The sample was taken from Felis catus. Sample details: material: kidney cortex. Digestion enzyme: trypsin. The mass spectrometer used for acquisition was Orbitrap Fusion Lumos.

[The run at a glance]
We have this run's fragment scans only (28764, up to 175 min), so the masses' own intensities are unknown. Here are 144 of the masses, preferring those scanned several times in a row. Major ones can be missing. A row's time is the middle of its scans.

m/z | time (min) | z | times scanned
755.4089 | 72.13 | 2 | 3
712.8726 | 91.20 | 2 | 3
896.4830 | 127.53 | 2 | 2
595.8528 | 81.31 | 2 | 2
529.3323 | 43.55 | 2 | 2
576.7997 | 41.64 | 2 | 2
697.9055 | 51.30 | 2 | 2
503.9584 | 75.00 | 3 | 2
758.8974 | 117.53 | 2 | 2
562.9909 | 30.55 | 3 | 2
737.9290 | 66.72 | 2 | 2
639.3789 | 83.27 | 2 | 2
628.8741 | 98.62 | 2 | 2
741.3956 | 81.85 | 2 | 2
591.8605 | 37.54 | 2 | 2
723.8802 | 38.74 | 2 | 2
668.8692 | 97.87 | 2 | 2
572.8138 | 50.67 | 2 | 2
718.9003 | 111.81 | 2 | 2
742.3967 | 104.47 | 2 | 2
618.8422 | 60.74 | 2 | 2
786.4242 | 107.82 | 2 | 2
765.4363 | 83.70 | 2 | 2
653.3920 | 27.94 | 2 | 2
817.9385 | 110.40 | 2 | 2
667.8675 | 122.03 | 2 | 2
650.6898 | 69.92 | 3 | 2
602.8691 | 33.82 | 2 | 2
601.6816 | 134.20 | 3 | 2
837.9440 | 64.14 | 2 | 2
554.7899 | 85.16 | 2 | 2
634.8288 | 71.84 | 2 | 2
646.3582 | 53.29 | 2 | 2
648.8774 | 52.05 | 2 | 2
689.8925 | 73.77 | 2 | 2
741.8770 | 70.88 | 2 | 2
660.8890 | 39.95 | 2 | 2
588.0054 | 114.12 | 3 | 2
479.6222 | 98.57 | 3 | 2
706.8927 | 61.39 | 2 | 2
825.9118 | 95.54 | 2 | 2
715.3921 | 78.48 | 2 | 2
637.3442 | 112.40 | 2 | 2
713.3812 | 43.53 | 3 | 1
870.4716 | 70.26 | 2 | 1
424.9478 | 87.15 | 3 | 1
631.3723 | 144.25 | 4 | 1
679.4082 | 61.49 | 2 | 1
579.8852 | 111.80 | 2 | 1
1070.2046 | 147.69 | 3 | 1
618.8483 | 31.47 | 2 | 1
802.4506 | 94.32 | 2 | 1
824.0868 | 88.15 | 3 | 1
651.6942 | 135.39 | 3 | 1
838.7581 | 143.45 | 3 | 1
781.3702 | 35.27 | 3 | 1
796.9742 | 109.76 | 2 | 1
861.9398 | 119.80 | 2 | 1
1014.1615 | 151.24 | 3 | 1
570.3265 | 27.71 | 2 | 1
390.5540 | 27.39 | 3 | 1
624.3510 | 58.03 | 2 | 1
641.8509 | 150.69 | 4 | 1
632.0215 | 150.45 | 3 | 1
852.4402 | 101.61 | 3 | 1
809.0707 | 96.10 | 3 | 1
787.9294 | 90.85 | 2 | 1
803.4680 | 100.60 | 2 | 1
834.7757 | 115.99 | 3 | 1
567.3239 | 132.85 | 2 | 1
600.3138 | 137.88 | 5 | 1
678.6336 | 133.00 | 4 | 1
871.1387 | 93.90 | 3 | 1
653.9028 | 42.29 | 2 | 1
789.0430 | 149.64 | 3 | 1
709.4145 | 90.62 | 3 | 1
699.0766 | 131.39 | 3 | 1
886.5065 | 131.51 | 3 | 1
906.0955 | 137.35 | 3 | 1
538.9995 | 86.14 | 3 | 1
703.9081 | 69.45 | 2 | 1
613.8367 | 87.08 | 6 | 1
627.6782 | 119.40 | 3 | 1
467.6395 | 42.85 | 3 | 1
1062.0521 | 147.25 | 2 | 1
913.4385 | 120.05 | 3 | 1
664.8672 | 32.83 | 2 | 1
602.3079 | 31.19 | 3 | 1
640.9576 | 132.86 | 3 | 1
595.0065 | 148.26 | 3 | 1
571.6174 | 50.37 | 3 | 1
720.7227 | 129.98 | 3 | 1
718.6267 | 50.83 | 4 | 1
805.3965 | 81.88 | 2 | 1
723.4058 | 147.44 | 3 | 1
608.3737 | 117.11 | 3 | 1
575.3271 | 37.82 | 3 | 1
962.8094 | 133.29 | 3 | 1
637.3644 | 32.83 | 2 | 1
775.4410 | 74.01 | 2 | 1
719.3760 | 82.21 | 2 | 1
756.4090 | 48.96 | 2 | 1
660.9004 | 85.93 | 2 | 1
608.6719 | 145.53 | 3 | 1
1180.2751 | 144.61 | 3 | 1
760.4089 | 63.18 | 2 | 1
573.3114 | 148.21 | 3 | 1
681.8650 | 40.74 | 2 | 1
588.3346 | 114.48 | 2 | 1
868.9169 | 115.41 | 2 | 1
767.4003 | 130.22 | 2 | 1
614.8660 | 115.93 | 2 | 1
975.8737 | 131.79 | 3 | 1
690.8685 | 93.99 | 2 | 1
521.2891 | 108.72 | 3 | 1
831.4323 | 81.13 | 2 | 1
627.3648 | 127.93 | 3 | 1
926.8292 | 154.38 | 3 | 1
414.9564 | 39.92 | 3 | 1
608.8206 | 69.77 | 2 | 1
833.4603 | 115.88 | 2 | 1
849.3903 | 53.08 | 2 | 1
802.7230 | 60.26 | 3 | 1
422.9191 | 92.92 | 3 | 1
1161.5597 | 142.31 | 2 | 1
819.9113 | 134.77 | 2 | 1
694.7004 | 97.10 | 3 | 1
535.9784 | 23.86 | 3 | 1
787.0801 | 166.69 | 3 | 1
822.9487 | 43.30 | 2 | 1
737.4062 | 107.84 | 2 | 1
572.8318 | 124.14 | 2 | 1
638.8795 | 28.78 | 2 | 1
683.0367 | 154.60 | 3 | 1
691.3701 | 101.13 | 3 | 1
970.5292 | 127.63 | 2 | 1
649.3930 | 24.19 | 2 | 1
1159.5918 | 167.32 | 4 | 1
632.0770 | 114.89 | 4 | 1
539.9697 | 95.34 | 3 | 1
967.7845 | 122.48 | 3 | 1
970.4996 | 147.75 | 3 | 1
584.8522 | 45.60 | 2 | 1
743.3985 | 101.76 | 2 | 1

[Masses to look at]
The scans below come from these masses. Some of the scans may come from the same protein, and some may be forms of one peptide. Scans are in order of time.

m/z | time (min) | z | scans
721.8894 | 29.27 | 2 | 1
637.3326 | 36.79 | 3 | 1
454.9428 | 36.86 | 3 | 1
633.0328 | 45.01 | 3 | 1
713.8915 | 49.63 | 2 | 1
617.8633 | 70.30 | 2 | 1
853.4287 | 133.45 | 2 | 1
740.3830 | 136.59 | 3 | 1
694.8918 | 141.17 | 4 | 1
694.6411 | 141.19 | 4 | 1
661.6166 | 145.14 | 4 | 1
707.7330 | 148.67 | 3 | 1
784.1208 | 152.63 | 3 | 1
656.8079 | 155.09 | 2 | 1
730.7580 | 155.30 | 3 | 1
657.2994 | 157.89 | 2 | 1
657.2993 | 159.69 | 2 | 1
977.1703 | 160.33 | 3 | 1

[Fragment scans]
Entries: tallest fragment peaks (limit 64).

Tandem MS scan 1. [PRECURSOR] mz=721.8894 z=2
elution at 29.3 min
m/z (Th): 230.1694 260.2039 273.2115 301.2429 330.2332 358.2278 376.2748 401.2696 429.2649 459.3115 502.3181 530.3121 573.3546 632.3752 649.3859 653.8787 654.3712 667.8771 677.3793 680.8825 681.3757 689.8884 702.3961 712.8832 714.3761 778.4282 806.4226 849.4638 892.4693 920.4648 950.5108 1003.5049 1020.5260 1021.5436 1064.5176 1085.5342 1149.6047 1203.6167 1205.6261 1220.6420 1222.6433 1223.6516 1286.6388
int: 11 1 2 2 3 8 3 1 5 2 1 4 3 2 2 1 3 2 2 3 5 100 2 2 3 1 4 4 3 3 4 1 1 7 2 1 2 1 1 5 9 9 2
Peptide call: (tmt)-QATFENM(ox)K(tmt), near certain
Matched peaks: y1 at 376.2748, b1 at 358.2278, b2 at 429.2649, b3 at 530.3121, b4 at 677.3793, b5 at 806.4226, b6 at 920.4648, y2-CH4SO at 459.3115, y3-CH4SO at 573.3546, y4-CH4SO at 702.3961, y5-CH4SO at 849.4638, y6-CH4SO at 950.5108, y7-CH4SO at 1021.5436, b7-CH4SO at 1003.5049, a1 at 330.2332, a2 at 401.2696, a3 at 502.3181, a4 at 649.3859, a5 at 778.4282, a6 at 892.4693, prec-CH4SO^2+ at 689.8884, prec-H2O^2+ at 712.8832, cleaved tag at 230.1694

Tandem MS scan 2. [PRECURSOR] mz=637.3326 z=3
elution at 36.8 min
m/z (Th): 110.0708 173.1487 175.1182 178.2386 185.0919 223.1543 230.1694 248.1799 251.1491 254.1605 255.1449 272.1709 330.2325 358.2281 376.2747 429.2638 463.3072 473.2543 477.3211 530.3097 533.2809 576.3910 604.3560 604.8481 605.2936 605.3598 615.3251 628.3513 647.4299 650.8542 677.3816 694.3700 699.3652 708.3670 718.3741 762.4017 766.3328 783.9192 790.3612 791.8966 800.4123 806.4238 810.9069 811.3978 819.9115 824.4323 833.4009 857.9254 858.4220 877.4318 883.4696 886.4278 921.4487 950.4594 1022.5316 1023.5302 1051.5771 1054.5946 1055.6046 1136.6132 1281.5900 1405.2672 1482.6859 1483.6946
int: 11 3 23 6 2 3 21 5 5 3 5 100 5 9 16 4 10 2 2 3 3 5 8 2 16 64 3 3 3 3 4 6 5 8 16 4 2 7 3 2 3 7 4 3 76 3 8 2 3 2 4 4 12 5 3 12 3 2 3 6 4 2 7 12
Relative to scan 1, the neutral mass is about 467.21 Da heavier. Recurring here: scan 1's b1, b2, b3, b4 and b5.
Peptide call: (tmt)-QATFEN(deam)MK(tmt)NDPR, near certain
Matched peaks: y1 at 175.1182, y2 at 272.1709, b1 at 358.2281, b2 at 429.2638, b3 at 530.3097, b4 at 677.3816, b5 at 806.4238, b6 at 921.4487, b9^2+ at 762.4017, b10^2+ at 819.9115, y2-H2O at 254.1605, y2-NH3 at 255.1449, b10-H2O^2+ at 810.9069, b10-NH3^2+ at 811.3978, a1 at 330.2325, internal N(deam)MK(tmt)N at 718.3741, cleaved tag at 230.1694

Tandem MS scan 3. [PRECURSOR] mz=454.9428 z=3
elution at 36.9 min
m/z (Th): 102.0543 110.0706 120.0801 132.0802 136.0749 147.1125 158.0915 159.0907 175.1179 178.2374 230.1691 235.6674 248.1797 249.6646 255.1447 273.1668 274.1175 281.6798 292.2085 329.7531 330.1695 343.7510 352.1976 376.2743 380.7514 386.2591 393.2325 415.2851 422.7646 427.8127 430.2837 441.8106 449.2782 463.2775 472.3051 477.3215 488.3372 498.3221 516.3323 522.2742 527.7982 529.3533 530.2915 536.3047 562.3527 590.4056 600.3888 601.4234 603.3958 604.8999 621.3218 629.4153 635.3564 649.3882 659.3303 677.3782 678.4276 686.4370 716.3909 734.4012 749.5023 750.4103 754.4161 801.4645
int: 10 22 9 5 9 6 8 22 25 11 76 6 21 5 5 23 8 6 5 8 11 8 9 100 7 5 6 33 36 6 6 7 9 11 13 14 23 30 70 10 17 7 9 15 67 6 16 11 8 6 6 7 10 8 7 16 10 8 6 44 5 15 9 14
Peptide call: K(tmt)GTIGDWK(tmt), very likely
Matched peaks: y1 at 376.2743, y2 at 562.3527, y2^2+ at 281.6798, y3 at 677.3782, y4 at 734.4012, b2 at 415.2851, b3 at 516.3323, b4 at 629.4153, b5 at 686.4370, b6 at 801.4645, y2-NH3^2+ at 273.1668, y4-H2O at 716.3909, b3-H2O at 498.3221, b3-H2O^2+ at 249.6646, a3 at 488.3372, a4 at 601.4234, immonium W at 159.0907, cleaved tag at 230.1691

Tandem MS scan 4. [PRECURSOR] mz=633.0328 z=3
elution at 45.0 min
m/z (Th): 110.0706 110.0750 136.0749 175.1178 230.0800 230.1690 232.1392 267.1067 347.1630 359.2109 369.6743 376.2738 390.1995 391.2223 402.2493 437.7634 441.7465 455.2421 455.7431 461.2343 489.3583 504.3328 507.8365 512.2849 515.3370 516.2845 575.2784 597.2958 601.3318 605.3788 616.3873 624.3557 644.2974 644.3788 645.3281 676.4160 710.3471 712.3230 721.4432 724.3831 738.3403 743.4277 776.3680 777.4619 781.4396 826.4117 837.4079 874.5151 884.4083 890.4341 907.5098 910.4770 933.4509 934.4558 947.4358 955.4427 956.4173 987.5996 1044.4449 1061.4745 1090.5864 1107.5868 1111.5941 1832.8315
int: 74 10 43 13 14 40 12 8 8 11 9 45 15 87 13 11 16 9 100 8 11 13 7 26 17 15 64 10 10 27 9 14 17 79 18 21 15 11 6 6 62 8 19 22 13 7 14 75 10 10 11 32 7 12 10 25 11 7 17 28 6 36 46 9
Peptide call: (tmt)-ATIEHELPTATQK(tmt), near certain
Matched peaks: y1 at 376.2738, y2 at 504.3328, y3 at 605.3788, y4 at 676.4160, y5 at 777.4619, y6 at 874.5151, y6^2+ at 437.7634, y7 at 987.5996, b2 at 402.2493, b3 at 515.3370, b4 at 644.3788, b5 at 781.4396, b5^2+ at 391.2223, b6 at 910.4770, b6^2+ at 455.7431, b7^2+ at 512.2849, a4 at 616.3873, internal EH at 267.1067, immonium H at 110.0706, cleaved tag at 230.1690

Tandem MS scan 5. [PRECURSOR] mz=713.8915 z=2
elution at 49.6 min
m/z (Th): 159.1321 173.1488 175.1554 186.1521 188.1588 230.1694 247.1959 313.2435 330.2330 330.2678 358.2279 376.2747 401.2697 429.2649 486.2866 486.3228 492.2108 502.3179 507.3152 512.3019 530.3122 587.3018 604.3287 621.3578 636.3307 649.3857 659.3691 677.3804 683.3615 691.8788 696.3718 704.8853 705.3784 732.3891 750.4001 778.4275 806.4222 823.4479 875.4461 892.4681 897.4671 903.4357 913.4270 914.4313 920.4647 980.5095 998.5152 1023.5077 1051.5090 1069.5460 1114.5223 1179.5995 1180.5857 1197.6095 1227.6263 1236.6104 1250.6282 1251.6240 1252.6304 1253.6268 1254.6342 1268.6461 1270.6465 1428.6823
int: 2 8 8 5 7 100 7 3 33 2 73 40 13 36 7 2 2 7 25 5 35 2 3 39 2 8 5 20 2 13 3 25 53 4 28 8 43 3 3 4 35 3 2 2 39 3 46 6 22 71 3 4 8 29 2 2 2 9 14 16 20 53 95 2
Compared with scan 1, the neutral mass is about 16.00 Da lighter. Shared peaks include that scan's b1, b2, b3, b4, b5, b6 and y1.
Peptide call: (tmt)-QATFENMK(tmt), near certain
Matched peaks: y1 at 376.2747, y2 at 507.3152, y3 at 621.3578, y4 at 750.4001, y5 at 897.4671, y6 at 998.5152, y7 at 1069.5460, b1 at 358.2279, b2 at 429.2649, b3 at 530.3122, b4 at 677.3804, b5 at 806.4222, b6 at 920.4647, b7 at 1051.5090, y3-NH3 at 604.3287, y4-H2O at 732.3891, y6-H2O at 980.5095, b3-H2O at 512.3019, b4-H2O at 659.3691, b6-NH3 at 903.4357, a1 at 330.2330, a2 at 401.2697, a3 at 502.3179, a4 at 649.3857, a5 at 778.4275, a6 at 892.4681, a7 at 1023.5077, prec-H2O^2+ at 704.8853, prec-NH3^2+ at 705.3784, internal TFEN at 492.2108, cleaved tag at 230.1694

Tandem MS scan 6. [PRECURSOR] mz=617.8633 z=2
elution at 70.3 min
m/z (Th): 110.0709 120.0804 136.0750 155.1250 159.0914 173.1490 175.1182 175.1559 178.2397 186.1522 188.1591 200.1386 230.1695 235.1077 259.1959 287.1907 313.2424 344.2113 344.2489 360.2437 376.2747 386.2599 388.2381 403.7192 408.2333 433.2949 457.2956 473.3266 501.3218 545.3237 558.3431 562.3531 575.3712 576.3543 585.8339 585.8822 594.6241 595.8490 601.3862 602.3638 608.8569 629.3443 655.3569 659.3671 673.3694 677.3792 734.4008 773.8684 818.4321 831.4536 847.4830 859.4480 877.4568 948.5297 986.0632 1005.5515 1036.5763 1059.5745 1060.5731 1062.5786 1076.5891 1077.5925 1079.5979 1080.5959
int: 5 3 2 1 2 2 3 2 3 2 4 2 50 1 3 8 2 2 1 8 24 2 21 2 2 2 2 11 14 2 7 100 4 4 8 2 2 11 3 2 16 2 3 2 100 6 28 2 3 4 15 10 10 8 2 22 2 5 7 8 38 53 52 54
Against scan 3, the neutral mass is about 128.09 Da lighter. Recurring here: that scan's y1, y2, y3 and y4. Shifted by that mass: scan 3's b2 to 287.1907 (b1 here), b3 to 388.2381 (b2 here), b4 to 501.3218 (b3 here), b5 to 558.3431 (b4 here), b6 to 673.3694 (b5 here).
Peptide call: (tmt)-GTIGDWK(tmt), near certain
Matched peaks: y1 at 376.2747, y2 at 562.3531, y3 at 677.3792, y4 at 734.4008, y5 at 847.4830, y6 at 948.5297, b1 at 287.1907, b2 at 388.2381, b3 at 501.3218, b4 at 558.3431, b5 at 673.3694, b6 at 859.4480, y2-NH3 at 545.3237, y3-H2O at 659.3671, b5-H2O at 655.3569, a1 at 259.1959, a2 at 360.2437, a3 at 473.3266, a6 at 831.4536, prec-H2O^2+ at 608.8569, immonium W at 159.0914, cleaved tag at 230.1695

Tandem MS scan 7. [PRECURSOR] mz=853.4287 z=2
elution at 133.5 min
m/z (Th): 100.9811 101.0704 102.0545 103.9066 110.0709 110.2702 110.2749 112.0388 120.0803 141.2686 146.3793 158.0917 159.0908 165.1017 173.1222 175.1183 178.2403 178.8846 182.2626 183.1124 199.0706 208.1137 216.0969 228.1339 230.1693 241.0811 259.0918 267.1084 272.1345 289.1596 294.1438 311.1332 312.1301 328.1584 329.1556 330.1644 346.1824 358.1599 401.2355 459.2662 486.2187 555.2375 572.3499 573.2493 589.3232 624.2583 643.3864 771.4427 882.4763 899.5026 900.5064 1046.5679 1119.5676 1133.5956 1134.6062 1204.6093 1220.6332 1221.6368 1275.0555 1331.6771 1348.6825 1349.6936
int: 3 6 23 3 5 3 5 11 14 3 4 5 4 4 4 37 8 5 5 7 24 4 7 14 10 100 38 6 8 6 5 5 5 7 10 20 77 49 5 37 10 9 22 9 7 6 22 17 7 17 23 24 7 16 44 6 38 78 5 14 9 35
Peptide call: (ac)-SEVQSSFQQALIGNR, near certain
Matched peaks: y1 at 175.1183, y2 at 289.1596, y3 at 346.1824, y4 at 459.2662, y5 at 572.3499, y6 at 643.3864, y7 at 771.4427, y8 at 899.5026, y9 at 1046.5679, y10 at 1133.5956, y11 at 1220.6332, y12 at 1348.6825, b2 at 259.0918, b3 at 358.1599, b4 at 486.2187, b5 at 573.2493, y1-NH3 at 158.0917, y2-NH3 at 272.1345, y3-NH3 at 329.1556, y8-NH3 at 882.4763, y12-NH3 at 1331.6771, b2-H2O at 241.0811, b5-H2O at 555.2375, a1 at 102.0545, a3 at 330.1644, internal QS at 216.0969, internal VQ at 228.1339, internal QQA at 328.1584, immonium Q at 101.0704, immonium F at 120.0803

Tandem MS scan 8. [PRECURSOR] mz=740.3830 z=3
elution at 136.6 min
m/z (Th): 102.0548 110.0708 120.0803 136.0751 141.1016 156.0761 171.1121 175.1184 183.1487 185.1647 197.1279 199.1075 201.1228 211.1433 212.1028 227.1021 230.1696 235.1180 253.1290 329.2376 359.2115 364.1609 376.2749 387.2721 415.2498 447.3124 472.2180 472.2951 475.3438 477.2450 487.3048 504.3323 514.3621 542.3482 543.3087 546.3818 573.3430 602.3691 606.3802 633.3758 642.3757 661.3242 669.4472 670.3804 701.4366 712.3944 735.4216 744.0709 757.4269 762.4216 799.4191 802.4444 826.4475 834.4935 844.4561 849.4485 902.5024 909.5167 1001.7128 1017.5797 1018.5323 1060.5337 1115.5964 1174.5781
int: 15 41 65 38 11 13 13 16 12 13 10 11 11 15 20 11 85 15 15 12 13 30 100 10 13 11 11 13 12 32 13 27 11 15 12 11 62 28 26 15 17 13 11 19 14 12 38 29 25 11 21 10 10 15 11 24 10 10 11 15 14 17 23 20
Peptide call: (tmt)-ELTPSSTDNFVEFM(ox)K(tmt), near certain
Matched peaks: y1 at 376.2749, y3 at 670.3804, y4 at 799.4191, b1 at 359.2115, b2 at 472.2951, b3 at 573.3430, b5 at 757.4269, b6 at 844.4561, b8 at 1060.5337, b9 at 1174.5781, y3-CH4SO at 606.3802, y4-CH4SO at 735.4216, y5-CH4SO at 834.4935, b6-H2O at 826.4475, immonium E at 102.0548, immonium F at 120.0803, cleaved tag at 230.1696

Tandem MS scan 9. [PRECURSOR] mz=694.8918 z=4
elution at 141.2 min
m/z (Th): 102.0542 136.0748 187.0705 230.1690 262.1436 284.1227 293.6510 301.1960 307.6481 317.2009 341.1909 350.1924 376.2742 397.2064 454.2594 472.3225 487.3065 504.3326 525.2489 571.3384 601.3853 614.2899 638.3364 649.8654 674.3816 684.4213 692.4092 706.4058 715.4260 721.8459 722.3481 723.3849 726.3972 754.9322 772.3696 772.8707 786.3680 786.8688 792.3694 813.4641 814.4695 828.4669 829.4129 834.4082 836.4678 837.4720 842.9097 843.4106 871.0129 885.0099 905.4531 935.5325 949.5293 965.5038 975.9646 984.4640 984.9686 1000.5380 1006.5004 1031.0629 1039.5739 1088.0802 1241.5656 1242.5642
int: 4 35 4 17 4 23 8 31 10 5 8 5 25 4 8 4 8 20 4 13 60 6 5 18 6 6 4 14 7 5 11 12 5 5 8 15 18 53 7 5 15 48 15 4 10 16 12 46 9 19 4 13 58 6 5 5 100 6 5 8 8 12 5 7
Peptide call: (tmt)-GIGNLETVERIPFIEYNPQK(tmt) at M+1, near certain
Matched peaks: y1 at 376.2742, y2 at 504.3326, y3 at 601.3853, y3^2+ at 301.1960, y4 at 715.4260, b4 at 571.3384, b5 at 684.4213, b6 at 813.4641, b10^2+ at 649.8654, b11^2+ at 706.4058, b12^2+ at 754.9322, b13^2+ at 828.4669, b14^2+ at 885.0099, b15^2+ at 949.5293, b16^2+ at 1031.0629, b17^2+ at 1088.0802, y2-NH3 at 487.3065, immonium E at 102.0542, immonium Y at 136.0748, cleaved tag at 230.1690, b6 iso1 at 814.4695

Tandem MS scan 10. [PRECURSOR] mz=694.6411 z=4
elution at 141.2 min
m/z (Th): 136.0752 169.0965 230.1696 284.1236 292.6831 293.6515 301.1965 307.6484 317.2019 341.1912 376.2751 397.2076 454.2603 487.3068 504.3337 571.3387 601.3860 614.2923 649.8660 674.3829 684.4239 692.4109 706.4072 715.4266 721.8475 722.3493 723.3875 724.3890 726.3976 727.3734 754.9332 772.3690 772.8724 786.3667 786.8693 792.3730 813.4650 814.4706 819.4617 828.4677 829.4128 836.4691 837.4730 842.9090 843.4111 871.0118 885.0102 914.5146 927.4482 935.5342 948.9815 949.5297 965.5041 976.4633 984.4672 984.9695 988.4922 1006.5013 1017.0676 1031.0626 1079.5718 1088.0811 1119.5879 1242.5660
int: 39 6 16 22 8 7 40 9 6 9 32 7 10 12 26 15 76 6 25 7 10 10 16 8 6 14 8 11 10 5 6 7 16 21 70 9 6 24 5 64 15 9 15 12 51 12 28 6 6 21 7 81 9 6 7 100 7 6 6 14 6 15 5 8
Peptide call: (tmt)-GIGNLETVERIPFIEYNPQK(tmt), near certain
Matched peaks: y1 at 376.2751, y2 at 504.3337, y3 at 601.3860, y3^2+ at 301.1965, y4 at 715.4266, b4 at 571.3387, b5 at 684.4239, b6 at 813.4650, b7 at 914.5146, b10^2+ at 649.8660, b11^2+ at 706.4072, b12^2+ at 754.9332, b13^2+ at 828.4677, b14^2+ at 885.0102, b15^2+ at 949.5297, b16^2+ at 1031.0626, b17^2+ at 1088.0811, y2-NH3 at 487.3068, y3-NH3^2+ at 292.6831, b13-H2O^2+ at 819.4617, b17-NH3^2+ at 1079.5718, immonium Y at 136.0752, cleaved tag at 230.1696

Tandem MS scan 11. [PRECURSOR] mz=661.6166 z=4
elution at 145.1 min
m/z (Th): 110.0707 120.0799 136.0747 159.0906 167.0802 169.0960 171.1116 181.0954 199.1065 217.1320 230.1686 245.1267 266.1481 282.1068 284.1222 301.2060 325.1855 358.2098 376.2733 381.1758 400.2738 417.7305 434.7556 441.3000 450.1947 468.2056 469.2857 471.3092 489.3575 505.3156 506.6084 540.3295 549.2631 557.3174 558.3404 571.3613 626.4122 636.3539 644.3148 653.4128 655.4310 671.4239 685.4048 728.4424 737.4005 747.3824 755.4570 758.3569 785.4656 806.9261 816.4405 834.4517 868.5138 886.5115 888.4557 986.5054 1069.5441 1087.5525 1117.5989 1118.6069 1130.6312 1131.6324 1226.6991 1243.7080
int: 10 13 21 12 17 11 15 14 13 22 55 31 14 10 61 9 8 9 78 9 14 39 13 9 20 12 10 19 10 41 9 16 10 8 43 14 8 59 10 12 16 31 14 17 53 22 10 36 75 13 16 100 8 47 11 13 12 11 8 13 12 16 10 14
Peptide call: (tmt)-AVASLNTPFIPADPSVPTMEK(tmt), near certain
Matched peaks: y1 at 376.2733, y2 at 505.3156, y3 at 636.3539, y4 at 737.4005, y5 at 834.4517, y5^2+ at 417.7305, y8 at 1117.5989, b1 at 301.2060, b2 at 400.2738, b3 at 471.3092, b4 at 558.3404, b5 at 671.4239, b6 at 785.4656, b7 at 886.5115, b9 at 1130.6312, b10 at 1243.7080, y5-H2O at 816.4405, b4-H2O at 540.3295, b5-H2O at 653.4128, b10-NH3 at 1226.6991, internal PA at 169.0960, internal VA at 171.1116, internal TP-H2O at 181.0954, internal TP at 199.1065, internal PF-CO at 217.1320, internal PF at 245.1267, internal PAD at 284.1222, internal PFI at 358.2098, internal PADP at 381.1758, internal PADPS at 468.2056, immonium F at 120.0799, cleaved tag at 230.1686, b9 iso1 at 1131.6324

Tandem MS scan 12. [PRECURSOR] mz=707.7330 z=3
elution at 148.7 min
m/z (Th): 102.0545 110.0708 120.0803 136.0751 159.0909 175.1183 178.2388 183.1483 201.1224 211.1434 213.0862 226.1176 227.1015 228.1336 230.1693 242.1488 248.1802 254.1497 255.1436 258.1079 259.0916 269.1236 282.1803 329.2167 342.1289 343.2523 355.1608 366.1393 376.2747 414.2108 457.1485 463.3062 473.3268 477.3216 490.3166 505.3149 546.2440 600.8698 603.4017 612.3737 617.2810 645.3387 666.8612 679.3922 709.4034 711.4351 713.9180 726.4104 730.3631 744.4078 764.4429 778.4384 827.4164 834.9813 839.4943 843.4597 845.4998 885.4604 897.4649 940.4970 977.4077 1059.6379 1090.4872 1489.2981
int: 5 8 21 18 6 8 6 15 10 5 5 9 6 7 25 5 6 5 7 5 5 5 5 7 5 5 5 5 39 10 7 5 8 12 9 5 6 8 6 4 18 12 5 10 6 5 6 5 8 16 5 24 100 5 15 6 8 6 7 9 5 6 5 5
Peptide call: VTGVQLLQVATALPIAC(cam)NPR, very likely
Matched peaks: y1 at 175.1183, y4 at 546.2440, y5 at 617.2810, y6 at 730.3631, y7 at 827.4164, y7^2+ at 414.2108, y8 at 940.4970, b2 at 201.1224, b7 at 711.4351, b8 at 839.4943, y2-NH3 at 255.1436, internal ALP at 282.1803

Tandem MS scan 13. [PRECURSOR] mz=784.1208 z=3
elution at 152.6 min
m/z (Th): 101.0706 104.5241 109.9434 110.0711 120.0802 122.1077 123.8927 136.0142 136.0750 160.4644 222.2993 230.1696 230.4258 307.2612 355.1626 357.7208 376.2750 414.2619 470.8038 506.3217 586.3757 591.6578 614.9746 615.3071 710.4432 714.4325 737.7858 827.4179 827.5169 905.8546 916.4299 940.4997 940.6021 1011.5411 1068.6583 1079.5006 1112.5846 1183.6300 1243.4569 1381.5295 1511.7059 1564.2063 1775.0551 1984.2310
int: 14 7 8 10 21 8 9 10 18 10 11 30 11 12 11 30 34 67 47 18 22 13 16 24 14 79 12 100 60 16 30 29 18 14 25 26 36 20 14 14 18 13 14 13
Against scan 12, the neutral mass is about 229.16 Da heavier. The peaks in common include that scan's y7 and y8. Shifted by that mass: scan 12's b7 to 940.6021, b8 to 1068.6583.
Peptide call: (tmt)-VTGVQLLQVATALPIAC(cam)NPR, near certain
Matched peaks: y7 at 827.4179, y8 at 940.4997, y9 at 1011.5411, y10 at 1112.5846, y11 at 1183.6300, b4 at 586.3757, b5 at 714.4325, b6 at 827.5169, b7 at 940.6021, b8 at 1068.6583, immonium Q at 101.0706, cleaved tag at 230.1696

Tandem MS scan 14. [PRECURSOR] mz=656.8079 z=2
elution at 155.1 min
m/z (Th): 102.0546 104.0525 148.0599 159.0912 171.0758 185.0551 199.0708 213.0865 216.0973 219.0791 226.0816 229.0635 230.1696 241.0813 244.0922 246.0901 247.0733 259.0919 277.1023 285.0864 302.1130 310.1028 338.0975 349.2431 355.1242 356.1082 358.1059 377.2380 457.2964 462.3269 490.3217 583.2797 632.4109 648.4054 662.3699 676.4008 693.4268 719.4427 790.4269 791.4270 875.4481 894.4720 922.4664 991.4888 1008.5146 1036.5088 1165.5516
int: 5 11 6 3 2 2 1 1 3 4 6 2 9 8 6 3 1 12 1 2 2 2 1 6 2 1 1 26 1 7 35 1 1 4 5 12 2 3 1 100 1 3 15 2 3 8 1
Peptide call: (tmt)-FIWDMNEE, near certain
Matched peaks: y1 at 148.0599, y2 at 277.1023, b1 at 377.2380, b2 at 490.3217, b3 at 676.4008, b4 at 791.4270, b5 at 922.4664, b6 at 1036.5088, b7 at 1165.5516, y2-H2O at 259.0919, a1 at 349.2431, a2 at 462.3269, a3 at 648.4054, a5 at 894.4720, a6 at 1008.5146, internal NE-CO at 216.0973, internal DM-CO at 219.0791, internal NE-H2O at 226.0816, internal NE at 244.0922, internal MN at 246.0901, internal DM at 247.0733, internal WD at 302.1130, immonium E at 102.0546, immonium M at 104.0525, immonium W at 159.0912, cleaved tag at 230.1696

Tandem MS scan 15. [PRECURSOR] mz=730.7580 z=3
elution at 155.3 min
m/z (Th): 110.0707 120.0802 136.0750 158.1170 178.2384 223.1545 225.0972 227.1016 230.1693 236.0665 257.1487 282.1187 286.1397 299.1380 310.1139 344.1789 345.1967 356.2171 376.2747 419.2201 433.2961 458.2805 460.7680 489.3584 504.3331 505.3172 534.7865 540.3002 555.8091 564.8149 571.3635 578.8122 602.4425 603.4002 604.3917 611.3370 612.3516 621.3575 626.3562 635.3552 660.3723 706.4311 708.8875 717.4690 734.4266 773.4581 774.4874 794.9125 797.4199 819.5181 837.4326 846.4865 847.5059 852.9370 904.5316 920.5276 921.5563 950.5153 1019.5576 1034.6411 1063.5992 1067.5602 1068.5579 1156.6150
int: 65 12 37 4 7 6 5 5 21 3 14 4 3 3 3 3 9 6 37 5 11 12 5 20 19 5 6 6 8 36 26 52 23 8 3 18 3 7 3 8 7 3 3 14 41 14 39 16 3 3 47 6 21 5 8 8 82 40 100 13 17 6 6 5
Peptide call: (tmt)-DILYIGDHIFGDILK(tmt), near certain
Matched peaks: y1 at 376.2747, y2 at 489.3584, y3 at 602.4425, y4 at 717.4690, y5 at 774.4874, y6 at 921.5563, y7 at 1034.6411, b1 at 345.1967, b2 at 458.2805, b3 at 571.3635, b4 at 734.4266, b5 at 847.5059, b6 at 904.5316, b7 at 1019.5576, b8 at 1156.6150, b8^2+ at 578.8122, b9^2+ at 635.3552, b10^2+ at 708.8875, b12^2+ at 794.9125, a4 at 706.4311, a5 at 819.5181, internal IGD at 286.1397, internal GDH at 310.1139, immonium H at 110.0707, immonium F at 120.0802, immonium Y at 136.0750, cleaved tag at 230.1693
Likely co-fragmented peptide: (tmt)-TSLELFM(ox)YLNEVAGK(tmt)/3 at m/z 730.40, with y2 at 433.2961, y3 at 504.3331, y4 at 603.4002, b4 at 660.3723, b5 at 773.4581, y6 at 846.4865, b6 at 920.5276, b7 at 1067.5602

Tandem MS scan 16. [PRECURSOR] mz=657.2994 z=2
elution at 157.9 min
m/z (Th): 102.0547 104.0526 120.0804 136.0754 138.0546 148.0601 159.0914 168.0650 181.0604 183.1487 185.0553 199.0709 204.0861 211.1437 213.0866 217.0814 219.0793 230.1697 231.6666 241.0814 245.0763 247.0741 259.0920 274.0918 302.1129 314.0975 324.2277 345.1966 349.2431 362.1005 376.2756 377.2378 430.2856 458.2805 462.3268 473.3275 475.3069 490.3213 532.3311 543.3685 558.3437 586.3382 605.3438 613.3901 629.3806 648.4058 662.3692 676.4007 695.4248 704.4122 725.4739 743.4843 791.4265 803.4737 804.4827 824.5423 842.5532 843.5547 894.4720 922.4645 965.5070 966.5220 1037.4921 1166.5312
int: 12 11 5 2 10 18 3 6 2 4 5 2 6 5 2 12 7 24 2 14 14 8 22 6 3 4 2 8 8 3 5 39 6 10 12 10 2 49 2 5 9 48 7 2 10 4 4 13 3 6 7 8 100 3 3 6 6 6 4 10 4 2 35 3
Compared with scan 14, the neutral mass is about 0.98 Da heavier. Shared peaks include scan 14's b1, b2, b3, b4, b5 and y1. Shifted by that mass: that scan's b6 to 1037.4921, b7 to 1166.5312.
Peptide call: (tmt)-FIWDMN(deam)EE, near certain
Matched peaks: y1 at 148.0601, b1 at 377.2378, b2 at 490.3213, b3 at 676.4007, b4 at 791.4265, b5 at 922.4645, b6 at 1037.4921, b7 at 1166.5312, y2-H2O at 259.0920, a1 at 349.2431, a2 at 462.3268, a3 at 648.4058, a5 at 894.4720, internal N(deam)E-CO at 217.0814, internal DM-CO at 219.0793, internal N(deam)E at 245.0763, internal DM at 247.0741, internal WD at 302.1129, internal DMN(deam) at 362.1005, immonium E at 102.0547, immonium M at 104.0526, immonium F at 120.0804, immonium W at 159.0914, cleaved tag at 230.1697

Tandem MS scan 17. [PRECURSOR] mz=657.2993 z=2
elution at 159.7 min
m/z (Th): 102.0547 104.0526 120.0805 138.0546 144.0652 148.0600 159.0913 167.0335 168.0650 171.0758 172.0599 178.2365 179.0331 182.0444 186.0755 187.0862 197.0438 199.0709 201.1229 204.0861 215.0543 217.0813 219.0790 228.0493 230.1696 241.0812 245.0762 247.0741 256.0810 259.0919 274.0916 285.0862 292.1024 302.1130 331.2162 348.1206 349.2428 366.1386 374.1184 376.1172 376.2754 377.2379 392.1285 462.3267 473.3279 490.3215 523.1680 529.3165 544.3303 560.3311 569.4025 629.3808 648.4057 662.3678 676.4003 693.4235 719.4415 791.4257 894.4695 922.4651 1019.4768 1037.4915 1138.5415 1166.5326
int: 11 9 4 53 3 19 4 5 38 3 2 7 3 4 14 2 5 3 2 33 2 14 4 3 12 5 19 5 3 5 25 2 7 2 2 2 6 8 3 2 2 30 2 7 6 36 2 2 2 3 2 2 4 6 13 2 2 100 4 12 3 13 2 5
The same precursor as scan 16, but 2 min later. Recurring here: scan 16's b1, b2, b3, b4, b5, b6, b7 and y1.
Peptide call: (tmt)-FIWDMN(deam)EE, near certain
Matched peaks: y1 at 148.0600, y3 at 392.1285, y4 at 523.1680, b1 at 377.2379, b2 at 490.3215, b3 at 676.4003, b4 at 791.4257, b5 at 922.4651, b6 at 1037.4915, b7 at 1166.5326, y2-H2O at 259.0919, y3-H2O at 374.1184, b6-H2O at 1019.4768, a1 at 349.2428, a2 at 462.3267, a3 at 648.4057, a5 at 894.4695, a7 at 1138.5415, internal N(deam)E-CO at 217.0813, internal DM-CO at 219.0790, internal N(deam)E at 245.0762, internal DM at 247.0741, internal WD at 302.1130, internal MN(deam)E at 376.1172, immonium E at 102.0547, immonium M at 104.0526, immonium F at 120.0805, immonium W at 159.0913, cleaved tag at 230.1696

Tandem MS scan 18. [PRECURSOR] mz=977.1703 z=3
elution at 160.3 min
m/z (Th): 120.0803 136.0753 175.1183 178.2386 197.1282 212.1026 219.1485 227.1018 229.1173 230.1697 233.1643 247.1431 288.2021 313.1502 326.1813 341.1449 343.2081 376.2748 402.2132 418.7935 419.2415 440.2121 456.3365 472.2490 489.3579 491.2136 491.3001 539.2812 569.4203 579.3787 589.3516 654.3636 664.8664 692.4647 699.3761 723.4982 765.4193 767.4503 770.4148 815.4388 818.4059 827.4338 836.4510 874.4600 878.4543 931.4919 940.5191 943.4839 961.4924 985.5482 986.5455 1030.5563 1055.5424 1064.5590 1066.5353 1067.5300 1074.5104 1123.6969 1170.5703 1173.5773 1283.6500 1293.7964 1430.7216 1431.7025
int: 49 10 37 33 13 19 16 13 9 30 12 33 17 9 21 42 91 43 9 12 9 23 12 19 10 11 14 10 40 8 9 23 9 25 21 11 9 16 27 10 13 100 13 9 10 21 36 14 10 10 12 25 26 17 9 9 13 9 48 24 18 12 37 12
Peptide call: FVLDTLNASPNEVVFLDDIGANLEPAR, near certain
Matched peaks: y1 at 175.1183, y3 at 343.2081, y4 at 472.2490, y6 at 699.3761, y7 at 770.4148, y8 at 827.4338, y9 at 940.5191, y10 at 1055.5424, y11 at 1170.5703, y12 at 1283.6500, y13 at 1430.7216, b2 at 247.1431, b8 at 874.4600, b9 at 961.4924, y3-NH3 at 326.1813, b9-H2O at 943.4839, a2 at 219.1485, internal PN at 212.1026, internal EP at 227.1018, internal LD at 229.1173, internal PNE at 341.1449, internal PNEV at 440.2121, internal FLDD at 491.2136, internal PNEVV at 539.2812, immonium F at 120.0803

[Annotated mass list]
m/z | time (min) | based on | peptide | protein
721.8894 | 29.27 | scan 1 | (tmt)-QATFENM(ox)K(tmt) | Sulfotransferase (A0ABI7XJ22)
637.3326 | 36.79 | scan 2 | (tmt)-QATFEN(deam)MK(tmt)NDPR | Sulfotransferase (A0ABI7XJ22)
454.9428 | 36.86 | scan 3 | K(tmt)GTIGDWK(tmt) | Sulfotransferase (A0ABI7XJ22)
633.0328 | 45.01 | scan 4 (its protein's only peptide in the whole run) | (tmt)-ATIEHELPTATQK(tmt) | PPP1R21 (rests on one peptide)
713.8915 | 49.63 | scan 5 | (tmt)-QATFENMK(tmt) | Sulfotransferase (A0ABI7XJ22)
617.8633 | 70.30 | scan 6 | (tmt)-GTIGDWK(tmt) | Sulfotransferase (A0ABI7XJ22)
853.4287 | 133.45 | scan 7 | (ac)-SEVQSSFQQALIGNR | Sulfotransferase (A0ABI7XJ22)
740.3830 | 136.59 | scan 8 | (tmt)-ELTPSSTDNFVEFM(ox)K(tmt) | Sulfotransferase (A0ABI7XJ22)
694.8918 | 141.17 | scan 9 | (tmt)-GIGNLETVERIPFIEYNPQK(tmt) at M+1 | Sulfotransferase (A0ABI7XJ22)
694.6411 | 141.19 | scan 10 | (tmt)-GIGNLETVERIPFIEYNPQK(tmt) | Sulfotransferase (A0ABI7XJ22)
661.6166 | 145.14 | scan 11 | (tmt)-AVASLNTPFIPADPSVPTMEK(tmt) | EPHX2
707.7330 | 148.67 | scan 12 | VTGVQLLQVATALPIAC(cam)NPR | EPHX2
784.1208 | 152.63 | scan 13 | (tmt)-VTGVQLLQVATALPIAC(cam)NPR | EPHX2
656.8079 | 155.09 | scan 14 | (tmt)-FIWDMNEE | Sulfotransferase (A0ABI7XJ22)
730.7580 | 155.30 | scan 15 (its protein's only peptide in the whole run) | (tmt)-DILYIGDHIFGDILK(tmt) | NT5C2 (rests on one peptide)
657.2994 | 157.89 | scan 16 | (tmt)-FIWDMN(deam)EE | Sulfotransferase (A0ABI7XJ22)
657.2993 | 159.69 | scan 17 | (tmt)-FIWDMN(deam)EE | Sulfotransferase (A0ABI7XJ22)
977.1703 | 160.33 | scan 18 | FVLDTLNASPNEVVFLDDIGANLEPAR | EPHX2

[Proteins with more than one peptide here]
- Scans 1, 2, 3, 5, 6, 7, 8, 9, 10, 14, 16 and 17: 8 peptides of Sulfotransferase (LOC101091113, A0ABI7XJ22). These scans cover residues 2-16, 84-103, 155-169, 235-246, 268-275 and 301-308 of its 308 residues.
- Scans 11, 12, 13 and 18: 3 peptides of AB hydrolase-1 domain-containing protein (EPHX2, A0ABI7ZL20). These scans cover residues 167-193, 215-234 and 353-373 of its 554 residues.